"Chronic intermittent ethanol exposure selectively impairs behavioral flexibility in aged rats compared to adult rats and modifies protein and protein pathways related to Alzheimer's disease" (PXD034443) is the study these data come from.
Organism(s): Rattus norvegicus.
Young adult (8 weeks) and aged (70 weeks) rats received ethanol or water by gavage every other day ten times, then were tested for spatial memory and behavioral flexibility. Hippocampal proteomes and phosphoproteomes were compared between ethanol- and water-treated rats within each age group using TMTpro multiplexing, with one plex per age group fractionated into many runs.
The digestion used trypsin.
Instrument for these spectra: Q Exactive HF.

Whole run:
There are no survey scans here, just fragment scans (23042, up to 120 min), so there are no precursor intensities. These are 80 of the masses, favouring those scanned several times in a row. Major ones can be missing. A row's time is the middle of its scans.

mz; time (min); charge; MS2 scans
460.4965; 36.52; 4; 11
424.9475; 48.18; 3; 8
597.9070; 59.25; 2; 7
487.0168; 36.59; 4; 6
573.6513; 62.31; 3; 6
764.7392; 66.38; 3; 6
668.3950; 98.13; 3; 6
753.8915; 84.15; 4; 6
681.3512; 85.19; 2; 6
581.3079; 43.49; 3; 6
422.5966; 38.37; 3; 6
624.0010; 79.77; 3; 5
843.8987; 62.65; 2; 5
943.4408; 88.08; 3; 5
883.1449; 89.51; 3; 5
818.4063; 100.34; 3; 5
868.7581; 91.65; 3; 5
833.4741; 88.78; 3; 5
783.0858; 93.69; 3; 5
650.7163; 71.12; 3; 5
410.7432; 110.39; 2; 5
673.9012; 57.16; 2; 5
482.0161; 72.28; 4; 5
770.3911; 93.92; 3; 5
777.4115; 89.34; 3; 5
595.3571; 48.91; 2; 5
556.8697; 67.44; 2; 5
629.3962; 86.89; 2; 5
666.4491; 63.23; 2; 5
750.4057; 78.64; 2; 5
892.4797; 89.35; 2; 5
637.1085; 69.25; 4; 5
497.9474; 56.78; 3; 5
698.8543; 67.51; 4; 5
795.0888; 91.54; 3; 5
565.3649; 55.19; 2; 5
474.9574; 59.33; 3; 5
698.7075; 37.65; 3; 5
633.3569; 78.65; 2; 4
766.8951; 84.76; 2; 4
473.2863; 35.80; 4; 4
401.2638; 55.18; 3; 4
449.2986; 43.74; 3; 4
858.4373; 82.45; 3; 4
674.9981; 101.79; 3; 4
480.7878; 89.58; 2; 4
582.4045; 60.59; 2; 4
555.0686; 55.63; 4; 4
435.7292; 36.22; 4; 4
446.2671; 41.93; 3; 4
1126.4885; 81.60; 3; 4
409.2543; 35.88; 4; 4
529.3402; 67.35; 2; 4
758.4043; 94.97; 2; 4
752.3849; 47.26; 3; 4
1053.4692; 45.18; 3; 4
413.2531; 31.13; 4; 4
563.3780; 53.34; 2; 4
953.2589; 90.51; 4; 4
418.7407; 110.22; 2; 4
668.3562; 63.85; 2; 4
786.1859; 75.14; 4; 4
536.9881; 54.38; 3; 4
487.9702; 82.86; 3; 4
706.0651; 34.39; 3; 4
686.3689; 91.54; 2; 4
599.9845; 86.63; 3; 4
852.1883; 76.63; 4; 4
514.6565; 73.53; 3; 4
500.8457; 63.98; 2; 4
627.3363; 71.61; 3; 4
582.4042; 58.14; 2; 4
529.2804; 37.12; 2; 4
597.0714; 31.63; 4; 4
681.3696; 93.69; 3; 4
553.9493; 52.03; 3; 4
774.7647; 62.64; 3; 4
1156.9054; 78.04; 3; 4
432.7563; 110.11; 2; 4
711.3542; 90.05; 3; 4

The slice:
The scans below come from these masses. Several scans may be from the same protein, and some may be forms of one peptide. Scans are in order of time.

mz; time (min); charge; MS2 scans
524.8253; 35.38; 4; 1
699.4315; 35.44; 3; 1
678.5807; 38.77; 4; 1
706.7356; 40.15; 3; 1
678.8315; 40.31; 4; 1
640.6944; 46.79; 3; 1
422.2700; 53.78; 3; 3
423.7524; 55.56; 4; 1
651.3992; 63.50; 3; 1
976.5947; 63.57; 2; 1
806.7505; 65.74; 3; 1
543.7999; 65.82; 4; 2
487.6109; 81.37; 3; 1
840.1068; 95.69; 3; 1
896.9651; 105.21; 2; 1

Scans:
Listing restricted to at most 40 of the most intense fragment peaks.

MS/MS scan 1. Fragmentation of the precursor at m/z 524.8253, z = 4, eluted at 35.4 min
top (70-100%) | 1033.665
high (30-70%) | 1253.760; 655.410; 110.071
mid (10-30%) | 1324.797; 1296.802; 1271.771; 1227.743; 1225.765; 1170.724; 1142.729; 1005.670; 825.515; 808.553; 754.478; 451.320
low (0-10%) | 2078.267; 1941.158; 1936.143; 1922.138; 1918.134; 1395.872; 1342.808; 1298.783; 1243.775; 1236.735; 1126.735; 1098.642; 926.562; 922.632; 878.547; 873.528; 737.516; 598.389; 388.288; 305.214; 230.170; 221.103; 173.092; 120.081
What each peak is: 451.32 = y1, 598.39 = y2, 655.41 = y3, 754.48 = y4, 825.52 = y5, 926.56 = y6, 737.52 = b1, 808.55 = b2, 1033.67 = b4, 1170.72 = b5, 1271.77 = b6, 1342.81 = b7, 1253.76 = b6-H2O, 1324.80 = b7-H2O, 1005.67 = a4, 1142.73 = a5, 1243.78 = a6, 173.09 = int(TA), 110.07 = Imm-H, 120.08 = Imm-F, 305.21 = tag ion
Best hit: [+304.2071]-K[+304.2071]APQHTAVGFK[+304.2071] (almost certain)
From: 26S proteasome non-ATPase regulatory subunit 3 (Psmd3, A6HIT6)

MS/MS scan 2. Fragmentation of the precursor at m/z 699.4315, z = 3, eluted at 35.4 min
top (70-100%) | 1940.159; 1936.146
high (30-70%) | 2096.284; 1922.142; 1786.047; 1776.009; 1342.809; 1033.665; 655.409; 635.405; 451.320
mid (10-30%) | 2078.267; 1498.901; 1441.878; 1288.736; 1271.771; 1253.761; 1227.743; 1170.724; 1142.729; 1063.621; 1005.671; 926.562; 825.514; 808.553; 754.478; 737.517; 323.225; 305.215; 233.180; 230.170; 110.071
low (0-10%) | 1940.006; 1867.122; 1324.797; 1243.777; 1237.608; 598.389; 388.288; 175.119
The same neutral mass as scan 1, in a different charge state and at about the same time. Recurring here: that scan's b6, b7, y1, y2, y3, y4, y5 and y6.
What each peak is: 451.32 = y1, 598.39 = y2, 655.41 = y3, 754.48 = y4, 825.51 = y5, 926.56 = y6, 1063.62 = y7, 1288.74 = y9, 737.52 = b1, 808.55 = b2, 1033.67 = b4, 1170.72 = b5, 1271.77 = b6, 1342.81 = b7, 1441.88 = b8, 1498.90 = b9, 1253.76 = b6-H2O, 1324.80 = b7-H2O, 1005.67 = a4, 1142.73 = a5, 1243.78 = a6, 2096.28 = precursor, 110.07 = Imm-H, 305.22 = tag ion
Best hit: [+304.2071]-K[+304.2071]APQHTAVGFK[+304.2071] (almost certain)
From: 26S proteasome non-ATPase regulatory subunit 3 (Psmd3, A6HIT6)

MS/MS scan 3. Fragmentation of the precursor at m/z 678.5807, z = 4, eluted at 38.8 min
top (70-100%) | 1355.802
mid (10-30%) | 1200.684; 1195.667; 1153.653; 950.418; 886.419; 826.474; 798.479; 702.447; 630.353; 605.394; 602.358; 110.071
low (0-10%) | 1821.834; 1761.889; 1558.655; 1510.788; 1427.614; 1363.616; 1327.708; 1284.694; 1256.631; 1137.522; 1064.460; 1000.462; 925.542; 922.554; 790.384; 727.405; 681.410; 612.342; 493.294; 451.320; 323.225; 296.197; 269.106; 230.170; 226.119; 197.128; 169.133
What each peak is: 950.42 = y9, 1064.46 = y10, 1427.61 = y13, 1558.66 = y14, 493.29 = b2, 630.35 = b3, 727.41 = b4, 826.47 = b5, 925.54 = b6, 1153.65 = b8, 1284.69 = b9, 1510.79 = b11, 1761.89 = b13, 886.42 = y9-CH4SO, 1000.46 = y10-CH4SO, 1137.52 = y11-CH4SO, 1363.62 = y13-CH4SO, 1821.83 = y17-CH4SO, 612.34 = b3-H2O, 602.36 = a3, 798.48 = a5, 296.20 = int(PVV), 110.07 = Imm-H
Best hit: [+304.2071]-TSHPVVIDMPEHNPGQM[+15.9949]GGTMR (about even); else [+304.2071]-TSHPVVIDMPEHNPGQMGGTM[+15.9949]R (about even)
From: CTP synthase (Ctps1, A0ABK0L143)

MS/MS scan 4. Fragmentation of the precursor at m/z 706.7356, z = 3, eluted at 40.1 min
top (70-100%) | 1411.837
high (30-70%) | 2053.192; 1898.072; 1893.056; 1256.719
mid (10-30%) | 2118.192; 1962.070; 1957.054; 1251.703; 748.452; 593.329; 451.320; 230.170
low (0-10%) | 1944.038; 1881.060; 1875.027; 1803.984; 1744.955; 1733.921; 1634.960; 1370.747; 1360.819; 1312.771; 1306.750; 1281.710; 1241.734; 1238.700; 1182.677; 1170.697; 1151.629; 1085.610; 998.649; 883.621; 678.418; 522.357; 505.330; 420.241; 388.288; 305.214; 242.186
What each peak is: 451.32 = y1, 522.36 = y2, 748.45 = y4, 420.24 = b1, 1370.75 = b6, 1634.96 = y9-CH4SO, 1306.75 = b6-CH4SO, 505.33 = a2, 2118.19 = precursor, 305.21 = tag ion
Best hit: [+304.2071]-DIM[+15.9949]EEK[+304.2071]PEAK[+304.2071] (highly likely)
From: Cytochrome c oxidase assembly protein COX19 (Cox19, D3ZIS5)

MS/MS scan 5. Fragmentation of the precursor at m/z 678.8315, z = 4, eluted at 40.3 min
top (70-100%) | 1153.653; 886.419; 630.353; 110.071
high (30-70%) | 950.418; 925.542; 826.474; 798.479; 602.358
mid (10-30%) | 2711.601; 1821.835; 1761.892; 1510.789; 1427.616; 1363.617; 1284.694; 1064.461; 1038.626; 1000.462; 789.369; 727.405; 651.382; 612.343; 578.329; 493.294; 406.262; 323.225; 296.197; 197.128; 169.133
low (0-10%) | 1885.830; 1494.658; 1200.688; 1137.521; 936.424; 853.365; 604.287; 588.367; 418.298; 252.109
What each peak is: 853.37 = y8, 950.42 = y9, 1064.46 = y10, 1427.62 = y13, 1885.83 = y17, 406.26 = b1, 493.29 = b2, 630.35 = b3, 727.41 = b4, 826.47 = b5, 925.54 = b6, 1038.63 = b7, 1153.65 = b8, 1284.69 = b9, 1510.79 = b11, 1761.89 = b13, 604.29 = y6-CH4SO, 789.37 = y8-CH4SO, 886.42 = y9-CH4SO, 1000.46 = y10-CH4SO, 1137.52 = y11-CH4SO, 1363.62 = y13-CH4SO, 1494.66 = y14-CH4SO, 1821.84 = y17-CH4SO, 612.34 = b3-H2O, 602.36 = a3, 798.48 = a5, 169.13 = int(PV-CO), 197.13 = int(PV), 252.11 = int(HN), 296.20 = int(PVV), 110.07 = Imm-H
Best hit: [+304.2071]-TSHPVVIDMPEHNPGQM[+15.9949]GGTMR with an M+1 precursor (about even); else [+304.2071]-TSHPVVIDMPEHNPGQMGGTM[+15.9949]R with an M+1 precursor (less likely)
From: CTP synthase (Ctps1, A0ABK0L143)

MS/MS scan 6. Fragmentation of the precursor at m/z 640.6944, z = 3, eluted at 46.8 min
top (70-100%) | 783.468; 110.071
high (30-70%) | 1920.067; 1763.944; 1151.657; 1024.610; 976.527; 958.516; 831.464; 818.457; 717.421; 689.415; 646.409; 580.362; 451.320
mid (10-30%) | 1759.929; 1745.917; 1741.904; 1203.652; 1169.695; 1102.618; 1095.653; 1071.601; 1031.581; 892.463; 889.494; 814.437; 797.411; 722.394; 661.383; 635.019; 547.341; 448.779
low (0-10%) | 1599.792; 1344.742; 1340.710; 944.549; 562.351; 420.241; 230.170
What each peak is: 451.32 = y1, 580.36 = y2, 717.42 = y3, 831.46 = y4, 944.55 = y5, 1031.58 = y6, 1102.62 = y7, 1344.74 = y9, 420.24 = b1, 689.42 = b4, 818.46 = b5, 889.49 = b6, 976.53 = b7, 1203.65 = b9, 1340.71 = b10, 562.35 = y2-H2O, 814.44 = y4-NH3, 958.52 = b7-H2O, 1071.60 = b8-H2O, 635.02 = precursor-NH3+++, 1920.07 = precursor, 110.07 = Imm-H
Best hit: [+304.2071]-DGVIEASINHEK[+304.2071] (almost certain)
From: 26S proteasome non-ATPase regulatory subunit 3 (Psmd3, A6HIT6)

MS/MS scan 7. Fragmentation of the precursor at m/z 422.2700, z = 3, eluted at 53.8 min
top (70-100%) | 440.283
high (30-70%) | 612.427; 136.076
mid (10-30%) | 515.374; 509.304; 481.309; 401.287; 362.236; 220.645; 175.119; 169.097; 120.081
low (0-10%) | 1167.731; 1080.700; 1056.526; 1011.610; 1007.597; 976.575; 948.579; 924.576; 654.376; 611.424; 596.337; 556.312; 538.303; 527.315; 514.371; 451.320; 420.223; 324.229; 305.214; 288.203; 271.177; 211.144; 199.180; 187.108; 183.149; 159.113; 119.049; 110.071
What each peak is: 175.12 = y1, 288.20 = y2, 401.29 = y3, 514.37 = y4, 611.42 = y5, 654.38 = b3, 271.18 = y2-NH3, 324.23 = int(PLL), 136.08 = Imm-Y, 305.21 = tag ion
Best hit: [+304.2071]-VSYPLLIR (almost certain)
From: Contactin-associated protein 1 (Cntnap1, P97846)

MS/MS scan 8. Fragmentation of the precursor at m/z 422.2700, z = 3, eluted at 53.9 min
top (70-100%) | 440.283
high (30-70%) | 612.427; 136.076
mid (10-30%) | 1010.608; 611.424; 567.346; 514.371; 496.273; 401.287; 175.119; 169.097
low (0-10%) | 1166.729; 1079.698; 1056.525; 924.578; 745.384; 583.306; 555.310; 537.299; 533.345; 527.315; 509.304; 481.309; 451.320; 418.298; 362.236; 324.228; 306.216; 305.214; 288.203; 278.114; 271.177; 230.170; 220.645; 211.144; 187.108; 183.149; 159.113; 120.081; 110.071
Same precursor as scan 7 and at about the same time. Shared peaks include scan 7's y1, y2, y3, y4 and y5.
What each peak is: 175.12 = y1, 288.20 = y2, 401.29 = y3, 514.37 = y4, 611.42 = y5, 306.22 = y5++, 271.18 = y2-NH3, 324.23 = int(PLL), 136.08 = Imm-Y, 305.21 = tag ion
Best hit: [+304.2071]-VSYPLLIR (almost certain)
From: Contactin-associated protein 1 (Cntnap1, P97846)

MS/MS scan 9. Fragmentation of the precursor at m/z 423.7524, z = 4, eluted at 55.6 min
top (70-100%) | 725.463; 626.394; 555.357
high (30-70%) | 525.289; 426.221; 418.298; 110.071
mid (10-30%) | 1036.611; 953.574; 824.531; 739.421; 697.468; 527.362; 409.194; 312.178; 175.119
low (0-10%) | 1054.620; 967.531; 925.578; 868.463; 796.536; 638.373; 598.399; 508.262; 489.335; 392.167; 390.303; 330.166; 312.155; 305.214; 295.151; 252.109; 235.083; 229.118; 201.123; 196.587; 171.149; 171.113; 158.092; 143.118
What each peak is: 175.12 = y1, 312.18 = y2, 426.22 = y3, 525.29 = y4, 638.37 = y5, 739.42 = y6, 868.46 = y7, 967.53 = y8, 418.30 = b1, 555.36 = b2, 626.39 = b3, 725.46 = b4, 824.53 = b5, 953.57 = b6, 1054.62 = b7, 158.09 = y1-NH3, 295.15 = y2-NH3, 409.19 = y3-NH3, 508.26 = y4-NH3, 1036.61 = b7-H2O, 390.30 = a1, 527.36 = a2, 598.40 = a3, 697.47 = a4, 796.54 = a5, 925.58 = a6, 143.12 = int(AV-CO), 171.11 = int(AV), 201.12 = int(VE-CO), 229.12 = int(VE), 252.11 = int(NH), 312.16 = int(VET-H2O), 330.17 = int(VET), 110.07 = Imm-H, 305.21 = tag ion
Best hit: [+304.2071]-LHAVVETLVNHR (almost certain)
From: Sorting nexin-1 (Snx1, Q99N27)

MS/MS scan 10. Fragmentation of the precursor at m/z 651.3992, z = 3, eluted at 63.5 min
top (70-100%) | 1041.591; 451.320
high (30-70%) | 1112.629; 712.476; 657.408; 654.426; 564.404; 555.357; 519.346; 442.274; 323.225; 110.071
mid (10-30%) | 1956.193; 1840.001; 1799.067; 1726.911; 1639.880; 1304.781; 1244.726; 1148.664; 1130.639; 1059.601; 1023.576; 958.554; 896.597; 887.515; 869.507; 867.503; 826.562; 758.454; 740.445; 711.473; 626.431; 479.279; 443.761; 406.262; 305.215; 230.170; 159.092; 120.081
What each peak is: 451.32 = y1, 564.40 = y2, 711.47 = y3, 406.26 = b1, 519.35 = b2, 867.50 = b5-H2O, 110.07 = Imm-H, 120.08 = Imm-F, 305.22 = tag ion
Best hit: [+304.2071]-TLHTQATALFIK[+304.2071] (highly likely)
From: Acyl-coenzyme A thioesterase THEM4 (Them4, Q566R0)

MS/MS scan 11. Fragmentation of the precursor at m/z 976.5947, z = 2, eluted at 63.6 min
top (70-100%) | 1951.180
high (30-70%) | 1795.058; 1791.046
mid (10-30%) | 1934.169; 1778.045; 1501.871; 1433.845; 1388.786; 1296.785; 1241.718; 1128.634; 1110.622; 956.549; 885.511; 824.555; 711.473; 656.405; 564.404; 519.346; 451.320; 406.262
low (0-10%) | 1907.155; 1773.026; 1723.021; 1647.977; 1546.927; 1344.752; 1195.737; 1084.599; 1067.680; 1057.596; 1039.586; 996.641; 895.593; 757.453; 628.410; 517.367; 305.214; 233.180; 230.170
Same neutral mass as scan 10, at another charge and at about the same time. The peaks in common include scan 10's b1, b2, y1, y2 and y3.
What each peak is: 451.32 = y1, 564.40 = y2, 711.47 = y3, 824.56 = y4, 895.59 = y5, 996.64 = y6, 1067.68 = y7, 1195.74 = y8, 1296.79 = y9, 1433.85 = y10, 1546.93 = y11, 406.26 = b1, 519.35 = b2, 656.41 = b3, 757.45 = b4, 885.51 = b5, 956.55 = b6, 1057.60 = b7, 1128.63 = b8, 1241.72 = b9, 1388.79 = b10, 1501.87 = b11, 1039.59 = b7-H2O, 1110.62 = b8-H2O, 628.41 = a3, 305.21 = tag ion
Best hit: [+304.2071]-TLHTQATALFIK[+304.2071] (almost certain)
From: Acyl-coenzyme A thioesterase THEM4 (Them4, Q566R0)

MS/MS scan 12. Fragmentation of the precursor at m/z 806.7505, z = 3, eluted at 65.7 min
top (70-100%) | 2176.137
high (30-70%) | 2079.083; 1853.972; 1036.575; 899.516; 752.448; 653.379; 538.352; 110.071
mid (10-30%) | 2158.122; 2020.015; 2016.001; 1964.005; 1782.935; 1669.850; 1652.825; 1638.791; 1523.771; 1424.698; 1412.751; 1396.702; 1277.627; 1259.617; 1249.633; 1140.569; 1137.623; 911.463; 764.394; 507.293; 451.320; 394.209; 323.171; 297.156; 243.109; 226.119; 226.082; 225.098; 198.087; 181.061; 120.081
What each peak is: 451.32 = y1, 538.35 = y2, 653.38 = y3, 752.45 = y4, 899.52 = y5, 1036.58 = y6, 1137.62 = y7, 1412.75 = y9, 1669.85 = y11, 1782.94 = y12, 1853.97 = y13, 2079.08 = y15, 2176.14 = y16, 243.11 = b2, 1523.77 = y10-H2O, 1652.83 = y11-NH3, 1964.01 = y14-H2O, 2158.12 = y16-H2O, 225.10 = b2-H2O, 226.08 = b2-NH3, 226.12 = int(PQ), 297.16 = int(PQA), 323.17 = int(PPQ), 394.21 = int(PPQA), 507.29 = int(PPQAL), 110.07 = Imm-H, 120.08 = Imm-F
Best hit: QNPPQALQEFQTHFVDSK[+304.2071] (almost certain)
From: Acyl-coenzyme A thioesterase THEM4 (Them4, Q566R0)

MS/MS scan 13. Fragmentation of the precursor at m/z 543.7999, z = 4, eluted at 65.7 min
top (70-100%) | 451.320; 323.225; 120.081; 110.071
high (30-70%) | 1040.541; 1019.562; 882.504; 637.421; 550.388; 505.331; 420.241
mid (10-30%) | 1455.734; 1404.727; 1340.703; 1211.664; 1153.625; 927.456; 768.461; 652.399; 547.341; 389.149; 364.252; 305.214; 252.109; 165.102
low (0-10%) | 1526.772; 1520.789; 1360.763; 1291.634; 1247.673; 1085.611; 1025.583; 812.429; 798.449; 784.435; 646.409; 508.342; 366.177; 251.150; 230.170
What each peak is: 451.32 = y1, 550.39 = y2, 637.42 = y3, 768.46 = y4, 882.50 = y5, 1019.56 = y6, 1247.67 = y8, 1360.76 = y9, 1520.79 = y10, 505.33 = b2, 652.40 = b3, 812.43 = b4, 1040.54 = b6, 1153.63 = b7, 1404.73 = b9, 784.44 = a4, 251.15 = int(IH), 252.11 = int(HN), 366.18 = int(DIH), 389.15 = int(C[+57.0215]LD), 110.07 = Imm-H, 120.08 = Imm-F, 305.21 = tag ion
Best hit: [+304.2071]-ISFC[+57.0215]LDIHNMSVK[+304.2071] (almost certain)
From: 26S proteasome non-ATPase regulatory subunit 3 (Psmd3, A6HIT6)

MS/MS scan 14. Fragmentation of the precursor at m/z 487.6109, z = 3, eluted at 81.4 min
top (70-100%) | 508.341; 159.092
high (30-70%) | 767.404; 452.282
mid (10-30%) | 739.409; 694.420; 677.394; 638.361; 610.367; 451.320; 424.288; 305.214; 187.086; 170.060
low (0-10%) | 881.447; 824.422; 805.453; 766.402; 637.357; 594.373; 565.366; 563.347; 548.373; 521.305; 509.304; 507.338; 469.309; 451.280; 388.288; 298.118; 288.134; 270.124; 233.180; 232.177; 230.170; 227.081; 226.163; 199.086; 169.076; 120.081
What each peak is: 451.32 = y1, 226.16 = y1++, 508.34 = y2, 452.28 = b1, 565.37 = b2, 424.29 = a1, 120.08 = Imm-F, 305.21 = tag ion
Best hit: [+304.2071]-FLEEEGK[+304.2071] with an M+1 precursor (more likely than not); else [+304.2071]-FGAADWGK[+304.2071] with an M+1 precursor (less likely)
From: Threonine synthase-like 1 (Thnsl1, E9PTK4), if the peptide is right

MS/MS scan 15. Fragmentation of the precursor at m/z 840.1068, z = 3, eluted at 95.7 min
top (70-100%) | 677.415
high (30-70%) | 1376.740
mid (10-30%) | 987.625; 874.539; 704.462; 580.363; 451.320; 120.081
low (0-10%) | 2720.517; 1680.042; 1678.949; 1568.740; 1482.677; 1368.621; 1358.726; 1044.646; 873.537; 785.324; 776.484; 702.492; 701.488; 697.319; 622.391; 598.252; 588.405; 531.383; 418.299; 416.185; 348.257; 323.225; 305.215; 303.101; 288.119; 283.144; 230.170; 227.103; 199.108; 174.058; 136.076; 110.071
What each peak is: 451.32 = y1, 580.36 = y2, 677.42 = y3, 776.48 = y4, 598.25 = b5, 697.32 = b6, 1368.62 = b13, 1482.68 = b15, 283.14 = a2, 199.11 = int(PE-CO), 227.10 = int(PE), 288.12 = int(SEA), 120.08 = Imm-F, 136.08 = Imm-Y, 305.22 = tag ion
Best hit: YFSEAVVEGLASDGGLFVPEK[+304.2071] (highly likely)
From: Threonine synthase-like 1 (Thnsl1, E9PTK4)

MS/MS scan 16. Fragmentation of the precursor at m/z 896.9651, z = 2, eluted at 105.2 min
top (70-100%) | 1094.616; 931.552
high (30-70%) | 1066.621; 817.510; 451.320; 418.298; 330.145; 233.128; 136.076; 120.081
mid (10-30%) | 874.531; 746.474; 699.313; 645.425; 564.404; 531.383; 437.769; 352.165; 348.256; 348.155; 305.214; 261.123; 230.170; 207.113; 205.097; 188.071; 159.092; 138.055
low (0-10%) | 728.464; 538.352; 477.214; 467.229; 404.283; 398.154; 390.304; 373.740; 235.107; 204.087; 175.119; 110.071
What each peak is: 205.10 = y1, 352.17 = y2, 699.31 = y5, 418.30 = b1, 531.38 = b2, 645.43 = b3, 746.47 = b4, 817.51 = b5, 874.53 = b6, 931.55 = b7, 1094.62 = b8, 728.46 = b4-H2O, 390.30 = a1, 1066.62 = a8, 207.11 = int(SF-CO), 233.13 = int(YP-CO), 235.11 = int(SF), 261.12 = int(YP), 330.15 = int(PYS-H2O), 348.16 = int(PYS), 120.08 = Imm-F, 136.08 = Imm-Y, 159.09 = Imm-W, 305.21 = tag ion
Best hit: [+304.2071]-LLNTAGGYPYSFW (almost certain)
From: Contactin-associated protein 1 (Cntnap1, P97846)

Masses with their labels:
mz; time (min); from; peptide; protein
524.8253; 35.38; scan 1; [+304.2071]-K[+304.2071]APQHTAVGFK[+304.2071]; Psmd3
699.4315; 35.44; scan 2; [+304.2071]-K[+304.2071]APQHTAVGFK[+304.2071]; Psmd3
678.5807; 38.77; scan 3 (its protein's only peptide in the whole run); [+304.2071]-TSHPVVIDMPEHNPGQM[+15.9949]GGTMR (site uncertain); Ctps1 (rests on one peptide)
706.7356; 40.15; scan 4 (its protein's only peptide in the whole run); [+304.2071]-DIM[+15.9949]EEK[+304.2071]PEAK[+304.2071]; Cox19 (rests on one peptide)
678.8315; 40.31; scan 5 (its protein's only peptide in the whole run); [+304.2071]-TSHPVVIDMPEHNPGQM[+15.9949]GGTMR with an M+1 precursor (site uncertain); Ctps1 (rests on one peptide)
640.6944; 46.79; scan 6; [+304.2071]-DGVIEASINHEK[+304.2071]; Psmd3
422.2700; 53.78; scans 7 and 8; [+304.2071]-VSYPLLIR; Cntnap1
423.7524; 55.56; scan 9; [+304.2071]-LHAVVETLVNHR; Snx1
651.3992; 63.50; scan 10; [+304.2071]-TLHTQATALFIK[+304.2071]; Them4
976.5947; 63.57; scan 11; [+304.2071]-TLHTQATALFIK[+304.2071]; Them4
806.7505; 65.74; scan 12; QNPPQALQEFQTHFVDSK[+304.2071]; Them4
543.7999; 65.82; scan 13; [+304.2071]-ISFC[+57.0215]LDIHNMSVK[+304.2071]; Psmd3
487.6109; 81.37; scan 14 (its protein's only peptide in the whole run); [+304.2071]-FLEEEGK[+304.2071] with an M+1 precursor (uncertain); Thnsl1, if the peptide is right (rests on one peptide)
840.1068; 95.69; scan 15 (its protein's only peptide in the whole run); YFSEAVVEGLASDGGLFVPEK[+304.2071]; Thnsl1 (rests on one peptide)
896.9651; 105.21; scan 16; [+304.2071]-LLNTAGGYPYSFW; Cntnap1

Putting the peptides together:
- Scans 1, 2, 6 and 13: 3 peptides of 26S proteasome non-ATPase regulatory subunit 3 (Psmd3, A6HIT6). These scans cover residues 311-321, 440-451 and 476-488 of its 530 residues.
- Scans 7, 8 and 16: 2 peptides of Contactin-associated protein 1 (Cntnap1, P97846). These scans cover residues 471-478 and 683-695 of its 1381 residues.
- Scans 10, 11 and 12: 2 peptides of Acyl-coenzyme A thioesterase THEM4 (Them4, Q566R0). These scans cover residues 72-89 and 211-222 of its 230 residues.